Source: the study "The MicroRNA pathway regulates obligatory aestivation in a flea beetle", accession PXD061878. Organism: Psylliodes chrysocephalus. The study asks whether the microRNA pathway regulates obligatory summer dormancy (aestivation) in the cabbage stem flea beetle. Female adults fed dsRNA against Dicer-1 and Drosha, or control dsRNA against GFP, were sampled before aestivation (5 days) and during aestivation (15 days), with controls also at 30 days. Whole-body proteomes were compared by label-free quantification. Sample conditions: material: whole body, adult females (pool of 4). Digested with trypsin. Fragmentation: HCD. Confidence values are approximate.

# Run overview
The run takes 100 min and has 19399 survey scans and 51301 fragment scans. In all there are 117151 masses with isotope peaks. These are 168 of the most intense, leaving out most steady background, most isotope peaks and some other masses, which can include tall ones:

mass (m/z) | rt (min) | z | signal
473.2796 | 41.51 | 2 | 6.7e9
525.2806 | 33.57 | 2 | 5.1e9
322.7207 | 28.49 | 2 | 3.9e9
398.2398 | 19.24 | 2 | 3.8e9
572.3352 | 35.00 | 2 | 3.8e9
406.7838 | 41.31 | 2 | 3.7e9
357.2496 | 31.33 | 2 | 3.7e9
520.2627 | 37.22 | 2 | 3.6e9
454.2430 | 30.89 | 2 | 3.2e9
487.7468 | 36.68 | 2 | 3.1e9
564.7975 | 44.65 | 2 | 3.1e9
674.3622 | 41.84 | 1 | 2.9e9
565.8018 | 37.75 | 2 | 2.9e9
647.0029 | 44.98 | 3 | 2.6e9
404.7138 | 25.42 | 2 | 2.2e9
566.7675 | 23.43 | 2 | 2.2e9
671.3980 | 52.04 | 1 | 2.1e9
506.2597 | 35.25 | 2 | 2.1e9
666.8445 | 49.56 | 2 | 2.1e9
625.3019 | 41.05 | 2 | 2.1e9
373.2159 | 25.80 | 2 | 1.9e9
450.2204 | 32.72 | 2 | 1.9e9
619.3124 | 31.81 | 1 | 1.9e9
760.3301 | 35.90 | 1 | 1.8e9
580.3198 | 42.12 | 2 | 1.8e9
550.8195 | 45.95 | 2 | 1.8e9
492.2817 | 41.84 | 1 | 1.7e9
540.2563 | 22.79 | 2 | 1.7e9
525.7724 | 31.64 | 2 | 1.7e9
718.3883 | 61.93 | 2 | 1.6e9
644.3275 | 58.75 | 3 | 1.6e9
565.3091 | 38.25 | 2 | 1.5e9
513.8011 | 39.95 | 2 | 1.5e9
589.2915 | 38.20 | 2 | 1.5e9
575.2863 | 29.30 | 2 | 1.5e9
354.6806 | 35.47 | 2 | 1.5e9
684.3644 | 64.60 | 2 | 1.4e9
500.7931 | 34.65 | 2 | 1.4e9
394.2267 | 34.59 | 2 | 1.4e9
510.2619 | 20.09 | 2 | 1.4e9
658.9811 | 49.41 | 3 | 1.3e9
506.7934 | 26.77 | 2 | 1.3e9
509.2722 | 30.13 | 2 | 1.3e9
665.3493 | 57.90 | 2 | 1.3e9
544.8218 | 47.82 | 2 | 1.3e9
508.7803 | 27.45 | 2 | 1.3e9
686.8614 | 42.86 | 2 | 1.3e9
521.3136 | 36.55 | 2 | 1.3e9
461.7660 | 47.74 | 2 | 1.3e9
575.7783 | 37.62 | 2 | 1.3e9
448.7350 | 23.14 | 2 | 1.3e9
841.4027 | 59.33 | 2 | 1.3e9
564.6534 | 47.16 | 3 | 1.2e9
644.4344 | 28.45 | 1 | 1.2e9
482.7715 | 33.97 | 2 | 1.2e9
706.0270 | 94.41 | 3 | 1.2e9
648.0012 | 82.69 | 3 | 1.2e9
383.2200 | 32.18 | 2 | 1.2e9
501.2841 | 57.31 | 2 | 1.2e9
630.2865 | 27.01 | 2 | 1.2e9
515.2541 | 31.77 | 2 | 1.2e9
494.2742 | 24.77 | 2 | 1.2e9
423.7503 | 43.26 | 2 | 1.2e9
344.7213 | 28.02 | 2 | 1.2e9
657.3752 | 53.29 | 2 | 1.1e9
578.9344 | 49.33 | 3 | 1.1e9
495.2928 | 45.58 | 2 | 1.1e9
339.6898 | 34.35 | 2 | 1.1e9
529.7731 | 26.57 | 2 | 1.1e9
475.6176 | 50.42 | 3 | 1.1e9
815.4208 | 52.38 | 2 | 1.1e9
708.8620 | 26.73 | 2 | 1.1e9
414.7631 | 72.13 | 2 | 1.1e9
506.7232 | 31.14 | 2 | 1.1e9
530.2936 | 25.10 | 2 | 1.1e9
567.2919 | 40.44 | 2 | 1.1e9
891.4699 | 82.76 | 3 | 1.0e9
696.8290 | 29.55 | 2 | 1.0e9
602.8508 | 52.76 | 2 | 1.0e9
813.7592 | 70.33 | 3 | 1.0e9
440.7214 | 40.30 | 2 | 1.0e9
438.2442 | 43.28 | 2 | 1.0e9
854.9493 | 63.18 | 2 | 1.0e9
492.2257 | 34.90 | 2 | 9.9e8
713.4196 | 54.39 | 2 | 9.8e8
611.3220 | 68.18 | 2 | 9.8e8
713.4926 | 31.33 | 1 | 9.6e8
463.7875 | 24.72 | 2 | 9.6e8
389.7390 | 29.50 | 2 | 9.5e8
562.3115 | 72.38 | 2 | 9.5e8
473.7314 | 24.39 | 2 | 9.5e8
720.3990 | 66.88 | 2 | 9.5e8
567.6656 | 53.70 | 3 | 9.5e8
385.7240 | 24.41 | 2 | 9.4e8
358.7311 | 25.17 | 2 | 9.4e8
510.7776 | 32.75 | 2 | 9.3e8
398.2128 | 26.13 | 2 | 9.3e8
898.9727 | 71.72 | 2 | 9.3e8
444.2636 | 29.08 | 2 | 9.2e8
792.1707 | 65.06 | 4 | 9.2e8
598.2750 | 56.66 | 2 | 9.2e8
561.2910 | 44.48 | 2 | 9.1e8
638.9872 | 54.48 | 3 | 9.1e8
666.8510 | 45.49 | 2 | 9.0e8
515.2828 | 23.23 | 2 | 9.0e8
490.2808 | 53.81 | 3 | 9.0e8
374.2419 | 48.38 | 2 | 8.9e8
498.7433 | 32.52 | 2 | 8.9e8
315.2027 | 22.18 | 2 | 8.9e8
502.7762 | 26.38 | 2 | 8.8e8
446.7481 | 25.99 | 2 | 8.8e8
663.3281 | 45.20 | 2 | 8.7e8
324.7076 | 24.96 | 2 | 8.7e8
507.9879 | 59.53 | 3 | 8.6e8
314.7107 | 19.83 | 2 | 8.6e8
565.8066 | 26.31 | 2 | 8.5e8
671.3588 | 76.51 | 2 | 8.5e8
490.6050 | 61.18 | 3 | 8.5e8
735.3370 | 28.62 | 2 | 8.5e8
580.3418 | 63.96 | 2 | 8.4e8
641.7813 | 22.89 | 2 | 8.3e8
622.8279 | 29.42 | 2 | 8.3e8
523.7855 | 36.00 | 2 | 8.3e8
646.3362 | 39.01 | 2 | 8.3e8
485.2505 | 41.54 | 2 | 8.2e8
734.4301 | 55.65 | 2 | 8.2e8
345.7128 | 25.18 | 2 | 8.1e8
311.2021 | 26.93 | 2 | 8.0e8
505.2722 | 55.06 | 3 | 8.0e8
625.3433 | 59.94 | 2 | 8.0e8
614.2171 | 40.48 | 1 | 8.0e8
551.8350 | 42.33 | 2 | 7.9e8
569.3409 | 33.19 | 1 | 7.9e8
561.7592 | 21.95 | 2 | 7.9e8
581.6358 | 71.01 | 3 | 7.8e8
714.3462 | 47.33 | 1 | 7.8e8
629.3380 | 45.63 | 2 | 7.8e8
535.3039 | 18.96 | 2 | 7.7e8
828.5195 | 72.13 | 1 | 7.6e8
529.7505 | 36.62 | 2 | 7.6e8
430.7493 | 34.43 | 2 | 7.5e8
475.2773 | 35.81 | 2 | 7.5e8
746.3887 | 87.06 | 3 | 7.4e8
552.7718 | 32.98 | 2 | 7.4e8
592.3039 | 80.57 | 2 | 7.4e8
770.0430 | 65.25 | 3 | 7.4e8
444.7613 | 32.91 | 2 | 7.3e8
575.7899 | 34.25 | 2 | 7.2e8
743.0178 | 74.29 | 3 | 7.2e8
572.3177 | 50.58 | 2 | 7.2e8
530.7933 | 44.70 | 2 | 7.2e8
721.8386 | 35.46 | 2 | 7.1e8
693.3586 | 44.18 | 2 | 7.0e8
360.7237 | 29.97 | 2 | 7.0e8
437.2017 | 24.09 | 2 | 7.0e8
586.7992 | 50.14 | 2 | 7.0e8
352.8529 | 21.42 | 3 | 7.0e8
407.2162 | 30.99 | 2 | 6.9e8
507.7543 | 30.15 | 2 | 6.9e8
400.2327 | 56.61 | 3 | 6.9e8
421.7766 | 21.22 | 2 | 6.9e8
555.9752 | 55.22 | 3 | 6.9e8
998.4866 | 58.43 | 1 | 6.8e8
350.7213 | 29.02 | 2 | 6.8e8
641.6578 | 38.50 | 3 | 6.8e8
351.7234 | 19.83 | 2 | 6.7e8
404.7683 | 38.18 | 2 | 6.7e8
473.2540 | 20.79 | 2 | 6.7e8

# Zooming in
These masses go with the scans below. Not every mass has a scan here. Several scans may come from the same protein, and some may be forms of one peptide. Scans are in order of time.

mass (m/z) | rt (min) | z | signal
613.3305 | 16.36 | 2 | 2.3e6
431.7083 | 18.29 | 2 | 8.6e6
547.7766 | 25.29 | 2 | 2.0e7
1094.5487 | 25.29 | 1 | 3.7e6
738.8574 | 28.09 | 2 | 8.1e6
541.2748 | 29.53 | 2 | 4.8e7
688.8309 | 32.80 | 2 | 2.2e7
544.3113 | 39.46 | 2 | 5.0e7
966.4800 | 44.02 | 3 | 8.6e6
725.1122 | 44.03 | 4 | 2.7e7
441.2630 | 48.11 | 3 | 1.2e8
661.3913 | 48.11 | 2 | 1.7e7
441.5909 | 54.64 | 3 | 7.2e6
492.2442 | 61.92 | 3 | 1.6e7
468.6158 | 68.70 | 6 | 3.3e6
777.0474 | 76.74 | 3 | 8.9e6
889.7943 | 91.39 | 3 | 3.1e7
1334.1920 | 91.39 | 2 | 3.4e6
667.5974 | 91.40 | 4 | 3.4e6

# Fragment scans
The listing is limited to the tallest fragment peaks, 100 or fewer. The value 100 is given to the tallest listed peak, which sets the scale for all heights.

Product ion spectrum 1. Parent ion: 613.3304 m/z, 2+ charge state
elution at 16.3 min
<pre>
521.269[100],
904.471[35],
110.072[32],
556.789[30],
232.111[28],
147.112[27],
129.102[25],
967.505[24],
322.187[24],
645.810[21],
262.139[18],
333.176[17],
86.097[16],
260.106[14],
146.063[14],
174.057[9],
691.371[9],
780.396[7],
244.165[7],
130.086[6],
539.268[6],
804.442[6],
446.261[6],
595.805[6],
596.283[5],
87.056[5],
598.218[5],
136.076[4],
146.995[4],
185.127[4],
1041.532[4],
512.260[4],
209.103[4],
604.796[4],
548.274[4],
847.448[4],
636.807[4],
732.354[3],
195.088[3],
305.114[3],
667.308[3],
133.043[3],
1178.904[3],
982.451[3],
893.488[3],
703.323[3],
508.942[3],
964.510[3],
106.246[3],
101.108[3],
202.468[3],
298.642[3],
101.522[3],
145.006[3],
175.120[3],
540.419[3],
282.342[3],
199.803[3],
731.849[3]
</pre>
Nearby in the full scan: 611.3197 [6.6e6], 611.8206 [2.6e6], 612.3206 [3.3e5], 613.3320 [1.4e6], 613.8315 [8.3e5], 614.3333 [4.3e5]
Candidate peptides:
1. IAHGSNSIIADK [99%]
What each peak is: 86.097 -> L/I immonium; 87.056 -> N immonium; 101.108 -> K immonium; 110.072 -> H immonium; 129.102 -> y1-H2O+; 130.086 -> y1-NH3+; 147.112 -> y1+; 185.127 -> b2+; 195.088 -> internal-HG; 209.103 -> internal-AH; 262.139 -> y2+; 322.187 -> b3+; 333.176 -> y3+; 446.261 -> y4+; 512.260 -> y10-H2O++; 521.269 -> y10++; 548.274 -> y11-NH3++; 556.789 -> y11++; 667.308 -> b7+; 780.396 -> b8+; 847.448 -> y8+; 893.488 -> b9+; 904.471 -> y9+; 964.510 -> b10+; 1041.532 -> y10+

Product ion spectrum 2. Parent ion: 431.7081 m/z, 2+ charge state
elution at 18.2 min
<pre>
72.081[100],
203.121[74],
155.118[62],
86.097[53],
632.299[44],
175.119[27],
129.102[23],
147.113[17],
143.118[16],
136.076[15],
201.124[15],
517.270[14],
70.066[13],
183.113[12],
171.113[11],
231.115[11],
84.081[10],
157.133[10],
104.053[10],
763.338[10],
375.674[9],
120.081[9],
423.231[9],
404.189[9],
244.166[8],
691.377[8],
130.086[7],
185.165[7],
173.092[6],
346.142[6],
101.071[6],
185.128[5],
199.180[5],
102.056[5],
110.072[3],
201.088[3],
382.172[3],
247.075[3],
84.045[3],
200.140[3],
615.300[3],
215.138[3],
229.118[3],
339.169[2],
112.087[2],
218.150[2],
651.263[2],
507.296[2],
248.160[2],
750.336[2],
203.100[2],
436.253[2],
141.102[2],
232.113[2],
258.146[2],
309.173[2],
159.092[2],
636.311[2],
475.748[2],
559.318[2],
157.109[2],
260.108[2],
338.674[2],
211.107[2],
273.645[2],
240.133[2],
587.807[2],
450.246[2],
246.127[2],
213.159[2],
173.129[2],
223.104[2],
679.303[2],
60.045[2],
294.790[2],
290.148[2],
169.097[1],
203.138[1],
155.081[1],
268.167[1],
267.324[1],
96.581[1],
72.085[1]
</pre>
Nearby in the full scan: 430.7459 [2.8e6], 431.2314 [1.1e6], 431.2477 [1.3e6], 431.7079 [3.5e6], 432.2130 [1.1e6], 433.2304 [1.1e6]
Candidate peptides:
1. VMDINDR [99%]
What each peak is: 72.081 -> V immonium; 86.097 -> L/I immonium; 104.053 -> M immonium; 112.087 -> R-NH3 immonium; 157.109 -> y1-H2O+; 175.119 -> y1+; 201.124 -> internal-DI-CO; 203.121 -> a2+; 229.118 -> internal-DI; 231.115 -> b2+; 247.075 -> internal-MD; 290.148 -> y2+; 346.142 -> b3+; 382.172 -> y6++; 404.189 -> y3+; 517.270 -> y4+; 632.299 -> y5+; 763.338 -> y6+

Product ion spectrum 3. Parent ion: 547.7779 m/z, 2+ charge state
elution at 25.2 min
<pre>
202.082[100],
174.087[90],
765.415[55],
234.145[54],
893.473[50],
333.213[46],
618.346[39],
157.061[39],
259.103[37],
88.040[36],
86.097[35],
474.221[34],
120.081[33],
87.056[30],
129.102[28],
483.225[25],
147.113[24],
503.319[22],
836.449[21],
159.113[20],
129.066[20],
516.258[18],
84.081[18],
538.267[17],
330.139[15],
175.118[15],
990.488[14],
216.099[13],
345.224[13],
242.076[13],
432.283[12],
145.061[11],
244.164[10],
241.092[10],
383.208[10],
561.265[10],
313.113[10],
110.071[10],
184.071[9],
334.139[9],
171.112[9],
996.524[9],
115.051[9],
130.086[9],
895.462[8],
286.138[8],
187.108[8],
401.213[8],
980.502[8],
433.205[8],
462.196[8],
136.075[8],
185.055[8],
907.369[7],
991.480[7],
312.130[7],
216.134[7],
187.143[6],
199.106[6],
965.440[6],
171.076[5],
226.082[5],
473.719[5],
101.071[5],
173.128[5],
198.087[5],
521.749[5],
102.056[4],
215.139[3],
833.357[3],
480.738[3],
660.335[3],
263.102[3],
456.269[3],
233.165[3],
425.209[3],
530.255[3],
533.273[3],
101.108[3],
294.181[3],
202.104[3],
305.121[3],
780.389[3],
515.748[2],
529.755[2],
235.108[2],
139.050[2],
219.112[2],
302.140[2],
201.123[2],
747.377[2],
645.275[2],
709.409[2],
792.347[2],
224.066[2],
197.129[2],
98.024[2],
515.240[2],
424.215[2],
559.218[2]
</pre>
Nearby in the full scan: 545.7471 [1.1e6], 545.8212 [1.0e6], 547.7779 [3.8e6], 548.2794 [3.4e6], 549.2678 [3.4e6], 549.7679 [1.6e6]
Candidate peptides:
1. NSGAFDAVVSK [99%]
What each peak is: 84.081 -> K-NH3 immonium; 87.056 -> a1+; 88.040 -> D immonium; 101.071 -> internal-GA-CO; 101.108 -> K immonium; 120.081 -> F immonium; 129.066 -> internal-GA; 129.102 -> y1-H2O+; 130.086 -> y1-NH3+; 145.061 -> internal-SG; 147.113 -> y1+; 159.113 -> internal-VS-CO; 171.112 -> internal-AV; 174.087 -> a2+; 184.071 -> b2-H2O+; 185.055 -> b2-NH3+; 187.108 -> internal-VS; 198.087 -> internal-SGA-H2O; 202.082 -> b2+; 216.099 -> internal-SGA; 216.134 -> y2-H2O+; 219.112 -> internal-AF; 234.145 -> y2+; 235.108 -> internal-FD-CO; 241.092 -> b3-H2O+; 242.076 -> b3-NH3+; 259.103 -> b3+; 263.102 -> internal-FD; 286.138 -> internal-DAV; 312.130 -> b4-H2O+; 313.113 -> b4-NH3+; 330.139 -> b4+; 333.213 -> y3+; 334.139 -> internal-AFD; 383.208 -> y7++; 432.283 -> y4+; 433.205 -> internal-FDAV; 503.319 -> y5+; 618.346 -> y6+; 765.415 -> y7+; 836.449 -> y8+; 893.473 -> y9+; 980.502 -> y10+

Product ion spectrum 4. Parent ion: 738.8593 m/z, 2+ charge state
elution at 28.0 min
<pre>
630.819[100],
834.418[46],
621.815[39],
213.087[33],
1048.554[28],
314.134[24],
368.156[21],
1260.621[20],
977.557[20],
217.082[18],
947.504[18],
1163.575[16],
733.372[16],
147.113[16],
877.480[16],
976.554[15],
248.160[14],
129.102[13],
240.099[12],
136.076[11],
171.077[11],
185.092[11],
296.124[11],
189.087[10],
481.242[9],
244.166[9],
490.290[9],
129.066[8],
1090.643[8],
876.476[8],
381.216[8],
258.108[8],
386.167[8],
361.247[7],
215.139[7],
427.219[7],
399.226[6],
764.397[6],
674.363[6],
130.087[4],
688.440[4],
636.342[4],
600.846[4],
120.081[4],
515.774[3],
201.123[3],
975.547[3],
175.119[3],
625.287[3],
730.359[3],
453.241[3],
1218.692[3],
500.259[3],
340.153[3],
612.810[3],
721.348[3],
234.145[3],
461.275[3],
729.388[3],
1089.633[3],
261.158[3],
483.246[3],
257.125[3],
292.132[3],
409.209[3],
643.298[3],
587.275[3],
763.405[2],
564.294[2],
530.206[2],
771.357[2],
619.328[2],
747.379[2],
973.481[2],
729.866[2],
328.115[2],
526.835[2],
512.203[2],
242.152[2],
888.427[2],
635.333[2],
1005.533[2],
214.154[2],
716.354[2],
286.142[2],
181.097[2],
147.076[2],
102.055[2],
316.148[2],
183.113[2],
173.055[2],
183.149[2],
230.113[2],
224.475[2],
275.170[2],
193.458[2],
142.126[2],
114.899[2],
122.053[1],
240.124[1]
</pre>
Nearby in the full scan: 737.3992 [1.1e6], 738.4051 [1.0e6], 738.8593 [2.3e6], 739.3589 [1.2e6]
Candidate peptides:
1. TDPDTLTNEEITK [99%]
What each peak is: 102.055 -> E immonium; 129.102 -> y1-H2O+; 130.087 -> y1-NH3+; 147.113 -> y1+; 185.092 -> internal-DP-CO; 189.087 -> a2+; 213.087 -> internal-DP; 215.139 -> internal-TL; 217.082 -> b2+; 248.160 -> y2+; 286.142 -> a3+; 296.124 -> b3-H2O+; 314.134 -> b3+; 328.115 -> internal-DPD; 361.247 -> y3+; 427.219 -> internal-PDTL; 490.290 -> y4+; 512.203 -> b5-H2O+; 515.774 -> y9-H2O++; 530.206 -> b5+; 619.328 -> y5+; 621.815 -> y11-H2O++; 625.287 -> b6-H2O+; 630.819 -> y11++; 643.298 -> b6+; 716.354 -> y6-NH3+; 733.372 -> y6+; 834.418 -> y7+; 947.504 -> y8+; 1048.554 -> y9+; 1163.575 -> y10+; 1260.621 -> y11+
Looks chimeric with: EQQIVIQSSGGLSK, 2+, precursor 737.40. Ions: 234.145 -> y2+; 258.108 -> b2+; 386.167 -> b3+; 461.275 -> y5+; 635.333 -> y7+; 876.476 -> y9+; 975.547 -> y10+

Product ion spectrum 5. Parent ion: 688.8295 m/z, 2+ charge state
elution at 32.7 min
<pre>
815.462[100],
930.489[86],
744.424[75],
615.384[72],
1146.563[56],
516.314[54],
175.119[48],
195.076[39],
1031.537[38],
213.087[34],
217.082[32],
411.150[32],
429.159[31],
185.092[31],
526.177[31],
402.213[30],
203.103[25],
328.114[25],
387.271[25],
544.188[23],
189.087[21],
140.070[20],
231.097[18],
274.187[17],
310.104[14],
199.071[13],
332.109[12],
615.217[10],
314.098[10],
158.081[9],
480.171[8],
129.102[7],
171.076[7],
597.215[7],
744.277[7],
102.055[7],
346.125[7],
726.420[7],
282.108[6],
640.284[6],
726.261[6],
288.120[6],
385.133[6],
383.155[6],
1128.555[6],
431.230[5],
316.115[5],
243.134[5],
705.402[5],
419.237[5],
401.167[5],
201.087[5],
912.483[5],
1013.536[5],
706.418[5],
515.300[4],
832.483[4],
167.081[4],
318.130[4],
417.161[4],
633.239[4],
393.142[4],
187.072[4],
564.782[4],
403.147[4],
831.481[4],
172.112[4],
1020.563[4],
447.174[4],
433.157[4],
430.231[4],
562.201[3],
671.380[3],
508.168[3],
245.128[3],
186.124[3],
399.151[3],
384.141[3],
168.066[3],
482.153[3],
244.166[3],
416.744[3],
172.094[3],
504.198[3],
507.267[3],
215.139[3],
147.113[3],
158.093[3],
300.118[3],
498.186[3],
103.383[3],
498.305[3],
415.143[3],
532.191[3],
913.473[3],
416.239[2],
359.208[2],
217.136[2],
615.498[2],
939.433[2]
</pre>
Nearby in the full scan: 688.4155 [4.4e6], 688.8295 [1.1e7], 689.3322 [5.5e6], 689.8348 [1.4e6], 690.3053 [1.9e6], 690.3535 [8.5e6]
Candidate peptides:
1. ETDTDAEVELVR [99%]
What each peak is: 102.055 -> a1+; 158.093 -> y1-NH3+; 175.119 -> y1+; 187.072 -> internal-DA; 189.087 -> internal-TD-CO; 199.071 -> internal-TD-H2O; 201.087 -> internal-AE; 203.103 -> a2+; 213.087 -> b2-H2O+; 215.139 -> internal-EL-CO; 217.082 -> internal-TD; 231.097 -> b2+; 243.134 -> internal-EL; 274.187 -> y2+; 288.120 -> internal-TDA; 314.098 -> internal-DTD-H2O; 316.115 -> internal-DAE; 318.130 -> a3+; 328.114 -> b3-H2O+; 332.109 -> internal-DTD; 346.125 -> b3+; 387.271 -> y3+; 403.147 -> internal-DTDA; 417.161 -> internal-TDAE; 429.159 -> b4-H2O+; 433.157 -> internal-TDTD; 447.174 -> b4+; 498.305 -> y4-H2O+; 507.267 -> y9-H2O++; 516.314 -> y4+; 544.188 -> b5-H2O+; 562.201 -> b5+; 564.782 -> y10-H2O++; 615.384 -> y5+; 633.239 -> b6+; 726.420 -> y6-H2O+; 744.424 -> y6+; 815.462 -> y7+; 912.483 -> y8-H2O+; 930.489 -> y8+; 1031.537 -> y9+; 1128.555 -> y10-H2O+; 1146.563 -> y10+

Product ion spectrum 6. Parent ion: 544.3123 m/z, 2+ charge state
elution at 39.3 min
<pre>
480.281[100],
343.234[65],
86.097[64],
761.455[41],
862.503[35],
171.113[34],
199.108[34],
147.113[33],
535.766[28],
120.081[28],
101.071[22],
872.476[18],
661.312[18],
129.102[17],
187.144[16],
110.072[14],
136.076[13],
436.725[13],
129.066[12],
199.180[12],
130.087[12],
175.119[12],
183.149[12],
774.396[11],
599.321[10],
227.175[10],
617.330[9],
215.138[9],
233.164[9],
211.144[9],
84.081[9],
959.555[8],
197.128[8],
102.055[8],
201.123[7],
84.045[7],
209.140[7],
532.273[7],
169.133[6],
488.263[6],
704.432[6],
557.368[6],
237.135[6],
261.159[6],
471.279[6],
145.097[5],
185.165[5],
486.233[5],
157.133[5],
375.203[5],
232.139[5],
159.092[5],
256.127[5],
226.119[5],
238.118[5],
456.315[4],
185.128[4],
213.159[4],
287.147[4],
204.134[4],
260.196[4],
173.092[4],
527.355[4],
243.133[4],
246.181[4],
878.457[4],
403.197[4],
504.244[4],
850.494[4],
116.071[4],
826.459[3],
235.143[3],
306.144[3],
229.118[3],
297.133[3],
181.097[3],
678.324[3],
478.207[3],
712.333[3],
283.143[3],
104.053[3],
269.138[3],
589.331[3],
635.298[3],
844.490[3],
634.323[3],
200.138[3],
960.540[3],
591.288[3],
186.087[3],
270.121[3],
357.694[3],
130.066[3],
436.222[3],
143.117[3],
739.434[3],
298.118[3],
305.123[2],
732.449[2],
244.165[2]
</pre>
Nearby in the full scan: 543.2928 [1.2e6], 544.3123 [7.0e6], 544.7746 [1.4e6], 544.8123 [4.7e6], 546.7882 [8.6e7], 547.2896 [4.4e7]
Candidate peptides:
1. GAPTGFTIPVK [99%]
What each peak is: 84.081 -> K-NH3 immonium; 86.097 -> L/I immonium; 101.071 -> a2+; 120.081 -> F immonium; 129.066 -> b2+; 129.102 -> y1-H2O+; 130.087 -> y1-NH3+; 147.113 -> y1+; 169.133 -> internal-PV-CO; 171.113 -> internal-PT-CO; 181.097 -> internal-PT-H2O; 183.149 -> internal-IP-CO; 187.144 -> internal-TI-CO; 197.128 -> internal-PV; 199.108 -> internal-PT; 211.144 -> internal-IP; 215.138 -> internal-TI; 226.119 -> b3+; 238.118 -> internal-PTG-H2O; 246.181 -> y2+; 256.127 -> internal-PTG; 306.144 -> internal-TGF; 343.234 -> y3+; 403.197 -> internal-PTGF; 456.315 -> y4+; 471.279 -> y9-H2O++; 480.281 -> y9++; 504.244 -> internal-PTGFT; 557.368 -> y5+; 617.330 -> internal-PTGFTI; 704.432 -> y6+; 761.455 -> y7+; 844.490 -> y8-H2O+; 862.503 -> y8+; 959.555 -> y9+

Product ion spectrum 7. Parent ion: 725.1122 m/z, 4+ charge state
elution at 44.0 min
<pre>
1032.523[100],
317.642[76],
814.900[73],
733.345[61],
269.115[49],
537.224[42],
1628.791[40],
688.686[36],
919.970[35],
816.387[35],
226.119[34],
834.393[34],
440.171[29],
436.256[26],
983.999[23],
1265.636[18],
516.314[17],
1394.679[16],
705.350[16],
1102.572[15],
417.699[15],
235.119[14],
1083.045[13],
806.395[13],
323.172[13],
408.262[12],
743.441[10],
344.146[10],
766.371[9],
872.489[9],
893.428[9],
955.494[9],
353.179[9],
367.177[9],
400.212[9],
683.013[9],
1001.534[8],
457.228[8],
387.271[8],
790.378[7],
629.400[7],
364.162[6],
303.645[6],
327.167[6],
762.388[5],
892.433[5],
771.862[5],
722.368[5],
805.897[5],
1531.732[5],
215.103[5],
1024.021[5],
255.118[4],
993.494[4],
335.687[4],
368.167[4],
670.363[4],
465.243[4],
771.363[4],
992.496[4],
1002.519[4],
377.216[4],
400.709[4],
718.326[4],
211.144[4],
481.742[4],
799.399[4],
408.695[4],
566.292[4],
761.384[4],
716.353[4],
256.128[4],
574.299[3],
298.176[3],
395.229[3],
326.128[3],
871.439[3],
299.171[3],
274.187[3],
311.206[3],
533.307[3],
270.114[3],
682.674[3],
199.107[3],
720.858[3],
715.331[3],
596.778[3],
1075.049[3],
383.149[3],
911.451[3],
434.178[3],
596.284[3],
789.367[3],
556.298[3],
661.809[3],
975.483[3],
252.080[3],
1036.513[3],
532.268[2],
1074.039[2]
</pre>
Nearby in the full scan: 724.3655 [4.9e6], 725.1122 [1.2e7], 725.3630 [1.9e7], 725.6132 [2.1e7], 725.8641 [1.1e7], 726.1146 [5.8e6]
Candidate peptides:
1. MHGGGPPVTPGAPIPHEYTEENIELVR [99%]
What each peak is: 199.107 -> internal-TP; 211.144 -> internal-PI; 226.119 -> internal-PGA; 235.119 -> internal-PH; 256.128 -> internal-TPG; 269.115 -> b6++; 274.187 -> y2+; 298.176 -> internal-PVT; 317.642 -> b7++; 323.172 -> internal-PGAP; 326.128 -> b3+; 327.167 -> internal-TPGA; 364.162 -> internal-PHE; 367.177 -> b8++; 383.149 -> b4+; 387.271 -> y3+; 395.229 -> internal-PPVT; 408.695 -> b9-H2O++; 417.699 -> b9++; 436.256 -> internal-PGAPI; 440.171 -> b5+; 516.314 -> y4+; 533.307 -> internal-PGAPIP; 537.224 -> b6+; 574.299 -> internal-PIPHE; 629.400 -> y5+; 688.686 -> y18+++; 705.350 -> a8+; 715.331 -> b8-H2O+; 720.858 -> p-NH3++++; 722.368 -> y19+++; 733.345 -> b8+; 743.441 -> y6+; 766.371 -> y12++; 805.897 -> y13-H2O++; 806.395 -> y13-NH3++; 814.900 -> y13++; 816.387 -> b9-H2O+; 834.393 -> b9+; 871.439 -> y14++; 872.489 -> y7+; 911.451 -> y15-NH3++; 919.970 -> y15++; 955.494 -> y16++; 975.483 -> y17-NH3++; 983.999 -> y17++; 1001.534 -> y8+; 1024.021 -> y18-NH3++; 1032.523 -> y18++; 1074.039 -> y19-H2O++; 1083.045 -> y19++; 1102.572 -> y9+; 1265.636 -> y10+; 1394.679 -> y11+; 1531.732 -> y12+; 1628.791 -> y13+
Looks chimeric with: DVELVMSQANVSR, 2+, precursor 724.36. Ions: 215.103 -> b2+; 344.146 -> b3+; 457.228 -> b4+; 556.298 -> b5+; 892.433 -> y8+

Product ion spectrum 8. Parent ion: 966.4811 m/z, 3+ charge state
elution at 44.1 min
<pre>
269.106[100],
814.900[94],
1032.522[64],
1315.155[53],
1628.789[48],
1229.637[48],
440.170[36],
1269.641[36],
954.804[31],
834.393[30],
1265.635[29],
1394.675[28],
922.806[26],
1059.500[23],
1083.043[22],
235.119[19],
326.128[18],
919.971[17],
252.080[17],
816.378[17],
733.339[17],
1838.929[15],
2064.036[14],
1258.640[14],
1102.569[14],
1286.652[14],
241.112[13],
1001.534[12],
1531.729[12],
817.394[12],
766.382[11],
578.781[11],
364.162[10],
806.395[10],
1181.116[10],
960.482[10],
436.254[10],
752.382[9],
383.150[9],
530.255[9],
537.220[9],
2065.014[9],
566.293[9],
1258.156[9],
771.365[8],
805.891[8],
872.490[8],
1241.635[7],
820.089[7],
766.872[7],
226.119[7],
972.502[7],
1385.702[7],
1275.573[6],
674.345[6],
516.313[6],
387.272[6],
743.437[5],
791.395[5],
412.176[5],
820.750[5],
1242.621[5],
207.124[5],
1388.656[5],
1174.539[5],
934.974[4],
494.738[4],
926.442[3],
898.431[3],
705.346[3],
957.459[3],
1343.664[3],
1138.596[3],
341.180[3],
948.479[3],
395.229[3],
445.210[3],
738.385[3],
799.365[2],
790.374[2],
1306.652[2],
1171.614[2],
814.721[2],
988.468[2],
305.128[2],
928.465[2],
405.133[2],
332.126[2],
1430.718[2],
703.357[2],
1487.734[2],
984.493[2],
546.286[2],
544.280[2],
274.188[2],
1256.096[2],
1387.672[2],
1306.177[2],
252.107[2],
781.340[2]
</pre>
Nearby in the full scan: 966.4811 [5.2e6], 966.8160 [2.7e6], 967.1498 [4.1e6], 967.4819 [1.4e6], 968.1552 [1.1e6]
The same neutral mass as scan 7, at another charge and at about the same time. The peaks in common include that scan's y11+, y12+, y12++, y13+, y13++, y15++, y18++ and y19++.
Candidate peptides:
1. MHGGGPPVTPGAPIPHEYTEENIELVR [99%]
What each peak is: 207.124 -> internal-PH-CO; 226.119 -> internal-PGA; 235.119 -> internal-PH; 241.112 -> a2+; 252.107 -> internal-HGG; 269.106 -> b2+; 274.188 -> y2+; 326.128 -> b3+; 364.162 -> internal-PHE; 383.150 -> b4+; 387.272 -> y3+; 395.229 -> internal-PPVT; 412.176 -> a5+; 436.254 -> internal-PGAPI; 440.170 -> b5+; 494.738 -> b11++; 516.313 -> y4+; 530.255 -> b12++; 537.220 -> b6+; 578.781 -> b13++; 705.346 -> a8+; 733.339 -> b8+; 743.437 -> y6+; 752.382 -> b16++; 766.382 -> y12++; 805.891 -> y13-H2O++; 806.395 -> y13-NH3++; 814.900 -> y13++; 816.378 -> b9-H2O+; 834.393 -> b9+; 872.490 -> y7+; 898.431 -> b18++; 919.971 -> y15++; 960.482 -> p-H2O+++; 984.493 -> y8-NH3+; 988.468 -> b11+; 1001.534 -> y8+; 1032.522 -> y18++; 1059.500 -> b12+; 1083.043 -> y19++; 1102.569 -> y9+; 1181.116 -> y21++; 1229.637 -> y22++; 1256.096 -> b24++; 1258.156 -> y23++; 1265.635 -> y10+; 1269.641 -> b14+; 1286.652 -> y24++; 1306.177 -> y25-H2O++; 1306.652 -> y25-NH3++; 1315.155 -> y25++; 1394.675 -> y11+; 1531.729 -> y12+; 1628.789 -> y13+; 1838.929 -> y15+; 2064.036 -> y18+

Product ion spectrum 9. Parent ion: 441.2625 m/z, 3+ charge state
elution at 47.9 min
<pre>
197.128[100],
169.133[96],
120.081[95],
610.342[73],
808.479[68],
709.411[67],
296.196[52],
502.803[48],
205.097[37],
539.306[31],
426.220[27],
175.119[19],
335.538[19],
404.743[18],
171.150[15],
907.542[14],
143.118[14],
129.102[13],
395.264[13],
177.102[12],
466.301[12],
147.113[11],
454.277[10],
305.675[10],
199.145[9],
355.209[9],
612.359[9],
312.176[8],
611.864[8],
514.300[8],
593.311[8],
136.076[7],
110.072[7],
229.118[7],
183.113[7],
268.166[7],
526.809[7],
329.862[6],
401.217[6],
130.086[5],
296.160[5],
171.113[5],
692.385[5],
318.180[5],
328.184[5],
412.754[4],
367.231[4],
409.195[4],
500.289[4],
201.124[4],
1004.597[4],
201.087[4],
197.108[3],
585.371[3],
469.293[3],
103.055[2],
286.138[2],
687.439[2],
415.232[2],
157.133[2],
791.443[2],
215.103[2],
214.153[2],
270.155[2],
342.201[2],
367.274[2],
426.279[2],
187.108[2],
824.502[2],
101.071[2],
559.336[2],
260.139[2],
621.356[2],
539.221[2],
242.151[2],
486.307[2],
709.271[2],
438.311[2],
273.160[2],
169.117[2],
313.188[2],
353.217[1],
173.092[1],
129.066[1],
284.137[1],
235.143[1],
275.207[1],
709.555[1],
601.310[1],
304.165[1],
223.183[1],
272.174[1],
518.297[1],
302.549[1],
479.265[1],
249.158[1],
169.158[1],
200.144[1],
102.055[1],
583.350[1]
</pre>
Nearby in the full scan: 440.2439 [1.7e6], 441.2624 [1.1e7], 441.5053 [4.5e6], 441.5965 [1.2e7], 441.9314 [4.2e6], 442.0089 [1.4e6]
Candidate peptides:
1. FGIPVVVAINHR [99%]
What each peak is: 110.072 -> H immonium; 120.081 -> F immonium; 143.118 -> internal-GI-CO; 169.133 -> internal-PV-CO; 171.113 -> internal-GI; 171.150 -> internal-VV-CO; 175.119 -> y1+; 177.102 -> a2+; 197.128 -> internal-PV; 199.145 -> internal-VV; 205.097 -> b2+; 268.166 -> internal-GIP; 270.155 -> y4++; 296.196 -> internal-PVV; 305.675 -> y5++; 312.176 -> y2+; 318.180 -> b3+; 335.538 -> y9+++; 355.209 -> y6++; 367.231 -> internal-GIPV; 395.264 -> internal-PVVV; 404.743 -> y7++; 409.195 -> y3-NH3+; 415.232 -> b4+; 426.220 -> y3+; 454.277 -> y8++; 466.301 -> internal-PVVVA; 486.307 -> a5+; 502.803 -> y9++; 514.300 -> b5+; 539.306 -> y4+; 593.311 -> y5-NH3+; 610.342 -> y5+; 692.385 -> y6-NH3+; 709.411 -> y6+; 791.443 -> y7-NH3+; 808.479 -> y7+; 907.542 -> y8+; 1004.597 -> y9+

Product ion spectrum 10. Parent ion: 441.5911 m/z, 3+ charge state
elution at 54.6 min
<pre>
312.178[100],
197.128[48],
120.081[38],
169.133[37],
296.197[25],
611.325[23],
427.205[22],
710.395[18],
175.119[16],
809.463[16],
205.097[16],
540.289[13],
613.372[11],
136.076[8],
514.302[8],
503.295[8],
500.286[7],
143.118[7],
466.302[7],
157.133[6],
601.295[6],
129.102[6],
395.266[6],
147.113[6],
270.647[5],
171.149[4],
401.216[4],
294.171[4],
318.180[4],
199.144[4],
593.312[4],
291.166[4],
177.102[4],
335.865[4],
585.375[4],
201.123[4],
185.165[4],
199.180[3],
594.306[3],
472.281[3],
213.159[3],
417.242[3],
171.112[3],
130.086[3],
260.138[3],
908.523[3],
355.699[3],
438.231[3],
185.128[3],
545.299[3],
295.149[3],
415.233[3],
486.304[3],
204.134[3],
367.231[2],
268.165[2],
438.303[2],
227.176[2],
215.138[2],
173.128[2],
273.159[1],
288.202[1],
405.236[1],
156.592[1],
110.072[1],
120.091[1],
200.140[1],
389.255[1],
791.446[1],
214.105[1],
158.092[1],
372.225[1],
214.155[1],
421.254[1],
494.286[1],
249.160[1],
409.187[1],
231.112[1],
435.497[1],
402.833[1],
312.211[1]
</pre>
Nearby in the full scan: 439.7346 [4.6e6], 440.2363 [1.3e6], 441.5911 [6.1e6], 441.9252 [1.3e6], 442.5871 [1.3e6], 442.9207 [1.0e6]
Compared with scan 9, the neutral mass is about 0.99 Da heavier. Recurring here: scan 9's b2+, b3+, b4+, b5+, y1+ and y2+. Shifted by that mass, divided by the ion's charge: that scan's y3+ to 427.205, y4+ to 540.289, y4++ to 270.647, y5+ to 611.325, y6+ to 710.395.
Candidate peptides:
1. FGIPVVVAIN[Deamidated]HR [99%]
What each peak is: 110.072 -> H immonium; 120.081 -> F immonium; 143.118 -> internal-GI-CO; 156.592 -> y2++; 157.133 -> internal-AI-CO; 158.092 -> y1-NH3+; 169.133 -> internal-PV-CO; 171.112 -> internal-GI; 171.149 -> internal-VV-CO; 175.119 -> y1+; 177.102 -> a2+; 185.128 -> internal-AI; 197.128 -> internal-PV; 199.144 -> internal-VV; 205.097 -> b2+; 214.105 -> y3++; 268.165 -> internal-GIP; 270.647 -> y4++; 295.149 -> y2-NH3+; 296.197 -> internal-PVV; 312.178 -> y2+; 318.180 -> b3+; 335.865 -> y9+++; 355.699 -> y6++; 367.231 -> internal-GIPV; 395.266 -> internal-PVVV; 405.236 -> y7++; 415.233 -> b4+; 427.205 -> y3+; 466.302 -> internal-PVVVA; 486.304 -> a5+; 503.295 -> y9++; 514.302 -> b5+; 540.289 -> y4+; 585.375 -> a6+; 594.306 -> y5-NH3+; 611.325 -> y5+; 613.372 -> b6+; 710.395 -> y6+; 809.463 -> y7+; 908.523 -> y8+

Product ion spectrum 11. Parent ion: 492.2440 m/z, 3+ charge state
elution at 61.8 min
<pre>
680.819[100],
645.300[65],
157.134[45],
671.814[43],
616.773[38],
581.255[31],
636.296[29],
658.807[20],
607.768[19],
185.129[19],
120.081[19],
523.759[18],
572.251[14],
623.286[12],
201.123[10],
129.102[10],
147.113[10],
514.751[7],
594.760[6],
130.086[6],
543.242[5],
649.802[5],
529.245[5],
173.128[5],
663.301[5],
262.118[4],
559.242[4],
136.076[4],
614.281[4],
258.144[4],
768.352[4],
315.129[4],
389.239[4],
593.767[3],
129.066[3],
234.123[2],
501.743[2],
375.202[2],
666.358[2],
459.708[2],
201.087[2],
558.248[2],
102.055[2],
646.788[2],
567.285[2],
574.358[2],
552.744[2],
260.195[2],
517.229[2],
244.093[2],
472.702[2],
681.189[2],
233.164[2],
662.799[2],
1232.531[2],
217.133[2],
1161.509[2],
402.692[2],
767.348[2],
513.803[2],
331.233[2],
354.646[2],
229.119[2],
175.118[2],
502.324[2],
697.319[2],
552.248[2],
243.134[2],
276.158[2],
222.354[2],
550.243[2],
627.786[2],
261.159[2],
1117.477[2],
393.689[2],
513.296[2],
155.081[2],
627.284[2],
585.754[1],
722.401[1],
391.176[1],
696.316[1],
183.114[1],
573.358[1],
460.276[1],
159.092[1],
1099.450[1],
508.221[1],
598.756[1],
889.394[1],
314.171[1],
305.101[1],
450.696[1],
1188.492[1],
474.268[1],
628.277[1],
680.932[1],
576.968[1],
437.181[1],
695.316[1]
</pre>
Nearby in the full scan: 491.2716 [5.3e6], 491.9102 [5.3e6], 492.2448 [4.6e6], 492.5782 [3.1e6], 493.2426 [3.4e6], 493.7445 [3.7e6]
Candidate peptides: unknown

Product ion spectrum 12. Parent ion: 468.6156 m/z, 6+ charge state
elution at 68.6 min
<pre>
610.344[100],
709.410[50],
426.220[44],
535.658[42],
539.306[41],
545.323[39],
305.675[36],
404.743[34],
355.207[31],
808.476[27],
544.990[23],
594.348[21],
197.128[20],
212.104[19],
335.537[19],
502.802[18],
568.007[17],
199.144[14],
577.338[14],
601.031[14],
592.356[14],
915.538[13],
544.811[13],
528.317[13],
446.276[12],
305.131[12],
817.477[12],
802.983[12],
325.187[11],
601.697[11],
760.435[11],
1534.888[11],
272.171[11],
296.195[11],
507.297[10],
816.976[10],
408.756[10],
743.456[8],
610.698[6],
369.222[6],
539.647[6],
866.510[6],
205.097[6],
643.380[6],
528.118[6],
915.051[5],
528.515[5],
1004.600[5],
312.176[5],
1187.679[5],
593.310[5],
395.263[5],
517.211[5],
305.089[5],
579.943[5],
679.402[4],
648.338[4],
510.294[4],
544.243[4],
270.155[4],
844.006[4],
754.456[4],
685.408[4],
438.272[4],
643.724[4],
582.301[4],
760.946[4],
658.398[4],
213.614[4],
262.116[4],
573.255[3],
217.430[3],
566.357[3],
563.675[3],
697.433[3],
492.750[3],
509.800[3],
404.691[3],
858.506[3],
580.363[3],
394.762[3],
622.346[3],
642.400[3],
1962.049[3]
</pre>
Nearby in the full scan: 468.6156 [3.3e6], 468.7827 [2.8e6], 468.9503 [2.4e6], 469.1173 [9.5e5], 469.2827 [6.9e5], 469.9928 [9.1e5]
Compared with scan 9, this peptide measures about 1484.88 Da heavier. Shared peaks include scan 9's y5++, y6+, y6++, y7+, y7++, y9+, y9++ and y9+++.
Candidate peptides:
1. GLPNILKHISNAVKFGIPVVVAINHR [90%]
What each peak is: 197.128 -> internal-PV; 199.144 -> internal-VV; 205.097 -> y3-NH3++; 212.104 -> internal-PN; 213.614 -> y3++; 270.155 -> y4++; 296.195 -> internal-PVV; 305.675 -> y5++; 312.176 -> y2+; 325.187 -> internal-LPN; 335.537 -> y9+++; 355.207 -> y6++; 395.263 -> internal-PVVV; 404.743 -> y7++; 426.220 -> y3+; 438.272 -> internal-LPNI; 446.276 -> internal-AVKF; 502.802 -> y9++; 528.317 -> b10-H2O++; 539.306 -> y4+; 544.990 -> b15+++; 545.323 -> b15+++ iso1; 593.310 -> y5-NH3+; 594.348 -> b11++; 601.697 -> b17+++; 610.344 -> y5+; 679.402 -> b13++; 709.410 -> y6+; 743.456 -> b14++; 808.476 -> y7+; 816.976 -> b15++; 817.477 -> b15++ iso1; 1004.600 -> y9+; 1187.679 -> b11+

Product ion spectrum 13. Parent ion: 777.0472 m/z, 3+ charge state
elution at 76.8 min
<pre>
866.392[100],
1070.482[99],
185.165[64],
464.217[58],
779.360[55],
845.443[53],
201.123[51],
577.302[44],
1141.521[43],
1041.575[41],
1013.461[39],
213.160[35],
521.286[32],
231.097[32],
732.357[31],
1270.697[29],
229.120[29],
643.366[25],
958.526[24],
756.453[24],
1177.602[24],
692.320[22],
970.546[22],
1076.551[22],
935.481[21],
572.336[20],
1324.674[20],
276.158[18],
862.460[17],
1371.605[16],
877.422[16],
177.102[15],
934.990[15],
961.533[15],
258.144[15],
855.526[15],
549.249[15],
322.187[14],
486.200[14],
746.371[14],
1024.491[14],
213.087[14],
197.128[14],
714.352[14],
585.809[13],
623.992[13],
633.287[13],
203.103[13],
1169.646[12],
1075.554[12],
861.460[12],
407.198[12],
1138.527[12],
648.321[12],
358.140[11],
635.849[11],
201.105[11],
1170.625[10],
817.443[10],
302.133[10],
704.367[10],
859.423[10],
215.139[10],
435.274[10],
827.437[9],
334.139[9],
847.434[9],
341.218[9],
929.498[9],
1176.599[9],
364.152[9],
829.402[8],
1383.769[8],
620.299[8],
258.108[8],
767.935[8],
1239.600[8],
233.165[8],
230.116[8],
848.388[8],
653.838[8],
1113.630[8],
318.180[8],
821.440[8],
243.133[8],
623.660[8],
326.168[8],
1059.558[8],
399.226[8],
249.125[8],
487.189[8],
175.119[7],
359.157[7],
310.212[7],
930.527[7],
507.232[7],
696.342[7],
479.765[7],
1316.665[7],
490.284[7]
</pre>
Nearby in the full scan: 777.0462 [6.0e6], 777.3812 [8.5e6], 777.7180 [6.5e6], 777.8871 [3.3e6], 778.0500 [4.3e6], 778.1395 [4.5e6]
Candidate peptides:
1. LVGEEGFLITEAGFSSDIGMEK [99%]
What each peak is: 185.165 -> a2+; 197.128 -> internal-IT-H2O; 201.123 -> internal-DI-CO; 203.103 -> internal-TE-CO; 213.087 -> internal-TE-H2O; 213.160 -> b2+; 215.139 -> internal-IT; 229.120 -> internal-DI; 231.097 -> internal-TE; 258.108 -> internal-EAG; 258.144 -> y2-H2O+; 276.158 -> y2+; 302.133 -> internal-TEA; 318.180 -> internal-GFL; 334.139 -> internal-EGF; 359.157 -> internal-TEAG; 399.226 -> b4+; 407.198 -> y3+; 464.217 -> y4+; 507.232 -> y9++; 577.302 -> y5+; 704.367 -> a7+; 714.352 -> b7-H2O+; 732.357 -> b7+; 779.360 -> y7+; 817.443 -> a8+; 827.437 -> b8-H2O+; 845.443 -> b8+; 848.388 -> y8-H2O+; 866.392 -> y8+; 930.527 -> a9+; 958.526 -> b9+; 1013.461 -> y9+; 1070.482 -> y10+; 1141.521 -> y11+; 1316.665 -> b13+; 1371.605 -> y13+

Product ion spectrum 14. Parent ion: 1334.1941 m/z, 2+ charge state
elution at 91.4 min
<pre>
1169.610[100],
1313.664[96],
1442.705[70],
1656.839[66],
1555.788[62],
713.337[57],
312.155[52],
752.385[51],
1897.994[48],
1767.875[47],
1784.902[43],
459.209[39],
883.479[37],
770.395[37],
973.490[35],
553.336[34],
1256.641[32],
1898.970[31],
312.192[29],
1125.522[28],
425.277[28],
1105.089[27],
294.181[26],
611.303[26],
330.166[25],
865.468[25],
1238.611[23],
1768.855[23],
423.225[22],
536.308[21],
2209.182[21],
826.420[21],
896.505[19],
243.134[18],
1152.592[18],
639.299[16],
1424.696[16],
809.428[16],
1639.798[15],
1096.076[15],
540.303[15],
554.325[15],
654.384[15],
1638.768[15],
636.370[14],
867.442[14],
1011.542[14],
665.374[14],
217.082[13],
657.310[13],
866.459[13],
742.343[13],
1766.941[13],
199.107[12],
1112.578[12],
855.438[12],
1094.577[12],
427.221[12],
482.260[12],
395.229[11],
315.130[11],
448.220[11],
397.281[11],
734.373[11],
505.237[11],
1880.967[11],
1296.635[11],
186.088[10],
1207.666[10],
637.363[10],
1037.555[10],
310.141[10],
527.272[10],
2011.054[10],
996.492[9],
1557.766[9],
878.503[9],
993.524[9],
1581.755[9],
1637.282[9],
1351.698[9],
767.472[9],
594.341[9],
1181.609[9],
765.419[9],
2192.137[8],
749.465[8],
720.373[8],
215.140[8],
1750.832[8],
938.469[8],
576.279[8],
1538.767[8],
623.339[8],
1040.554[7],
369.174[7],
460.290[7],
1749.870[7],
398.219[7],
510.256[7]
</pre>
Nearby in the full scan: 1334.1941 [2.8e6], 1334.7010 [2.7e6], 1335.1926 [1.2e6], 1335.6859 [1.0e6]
Candidate peptides:
1. DTIEPTLLQTLEGSPVFLHAGPFAN [99%]
What each peak is: 186.088 -> y2-H2O+; 199.107 -> internal-PT; 215.140 -> internal-TI; 217.082 -> b2+; 243.134 -> internal-IE; 294.181 -> internal-PTL-H2O; 312.155 -> b3-H2O+; 312.192 -> internal-PTL; 330.166 -> b3+; 398.219 -> internal-FLH; 425.277 -> internal-PTLL; 448.220 -> y4+; 459.209 -> b4+; 505.237 -> y5+; 553.336 -> internal-PTLLQ; 576.279 -> y6+; 594.341 -> internal-PVFLH; 639.299 -> b6-H2O+; 654.384 -> internal-PTLLQT; 657.310 -> b6+; 665.374 -> internal-PVFLHA; 713.337 -> y7+; 752.385 -> b7-H2O+; 770.395 -> b7+; 826.420 -> y8+; 865.468 -> b8-H2O+; 883.479 -> b8+; 973.490 -> y9+; 993.524 -> b9-H2O+; 1011.542 -> b9+; 1037.555 -> b19-H2O++; 1094.577 -> b10-H2O+; 1096.076 -> y21-H2O++; 1105.089 -> y21++; 1112.578 -> b10+; 1152.592 -> y11-NH3+; 1169.610 -> y11+; 1207.666 -> b11-H2O+; 1256.641 -> y12+; 1296.635 -> y13-NH3+; 1313.664 -> y13+; 1424.696 -> y14-H2O+; 1442.705 -> y14+; 1538.767 -> y15-NH3+; 1555.788 -> y15+; 1639.798 -> y16-NH3+; 1656.839 -> y16+; 1767.875 -> y17-NH3+; 1784.902 -> y17+; 1880.967 -> y18-NH3+; 1897.994 -> y18+; 2011.054 -> y19+; 2192.137 -> y21-NH3+; 2209.182 -> y21+

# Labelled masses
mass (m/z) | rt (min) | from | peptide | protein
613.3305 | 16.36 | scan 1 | IAHGSNSIIADK | C-1-tetrahydrofolate synthase, cytoplasmic (A0A9P0GLG2)
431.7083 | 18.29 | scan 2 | VMDINDR | C-1-tetrahydrofolate synthase, cytoplasmic (A0A9P0GLG2)
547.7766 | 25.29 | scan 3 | NSGAFDAVVSK | C-1-tetrahydrofolate synthase, cytoplasmic (A0A9P0GLG2)
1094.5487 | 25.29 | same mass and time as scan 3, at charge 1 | NSGAFDAVVSK | C-1-tetrahydrofolate synthase, cytoplasmic (A0A9P0GLG2)
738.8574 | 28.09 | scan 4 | TDPDTLTNEEITK | C-1-tetrahydrofolate synthase, cytoplasmic (A0A9P0GLG2)
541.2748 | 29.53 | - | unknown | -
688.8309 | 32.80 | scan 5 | ETDTDAEVELVR | C-1-tetrahydrofolate synthase, cytoplasmic (A0A9P0GLG2)
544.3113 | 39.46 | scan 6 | GAPTGFTIPVK | C-1-tetrahydrofolate synthase, cytoplasmic (A0A9P0GLG2)
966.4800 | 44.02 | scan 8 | MHGGGPPVTPGAPIPHEYTEENIELVR | C-1-tetrahydrofolate synthase, cytoplasmic (A0A9P0GLG2)
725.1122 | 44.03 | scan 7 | MHGGGPPVTPGAPIPHEYTEENIELVR | C-1-tetrahydrofolate synthase, cytoplasmic (A0A9P0GLG2)
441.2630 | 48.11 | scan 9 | FGIPVVVAINHR | C-1-tetrahydrofolate synthase, cytoplasmic (A0A9P0GLG2)
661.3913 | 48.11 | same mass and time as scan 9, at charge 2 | FGIPVVVAINHR | C-1-tetrahydrofolate synthase, cytoplasmic (A0A9P0GLG2)
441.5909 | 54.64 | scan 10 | FGIPVVVAIN[Deamidated]HR | C-1-tetrahydrofolate synthase, cytoplasmic (A0A9P0GLG2)
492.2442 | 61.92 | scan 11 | unknown | -
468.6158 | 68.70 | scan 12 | GLPNILKHISNAVKFGIPVVVAINHR | C-1-tetrahydrofolate synthase, cytoplasmic (A0A9P0GLG2)
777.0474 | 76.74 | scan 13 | LVGEEGFLITEAGFSSDIGMEK | C-1-tetrahydrofolate synthase, cytoplasmic (A0A9P0GLG2)
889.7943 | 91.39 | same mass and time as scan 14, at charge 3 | DTIEPTLLQTLEGSPVFLHAGPFAN | C-1-tetrahydrofolate synthase, cytoplasmic (A0A9P0GLG2)
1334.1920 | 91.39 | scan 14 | DTIEPTLLQTLEGSPVFLHAGPFAN | C-1-tetrahydrofolate synthase, cytoplasmic (A0A9P0GLG2)
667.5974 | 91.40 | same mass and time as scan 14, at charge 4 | DTIEPTLLQTLEGSPVFLHAGPFAN | C-1-tetrahydrofolate synthase, cytoplasmic (A0A9P0GLG2)

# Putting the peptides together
- Scans 1, 2, 3, 4, 5, 6, 7, 8, 9, 10, 12, 13 and 14: 11 peptides of C-1-tetrahydrofolate synthase, cytoplasmic (PSYICH_LOCUS15104, A0A9P0GLG2). These scans cover residues 535-547, 563-569, 647-683, 688-709, 736-762, 764-801, 806-816 and 909-919 of its 965 residues.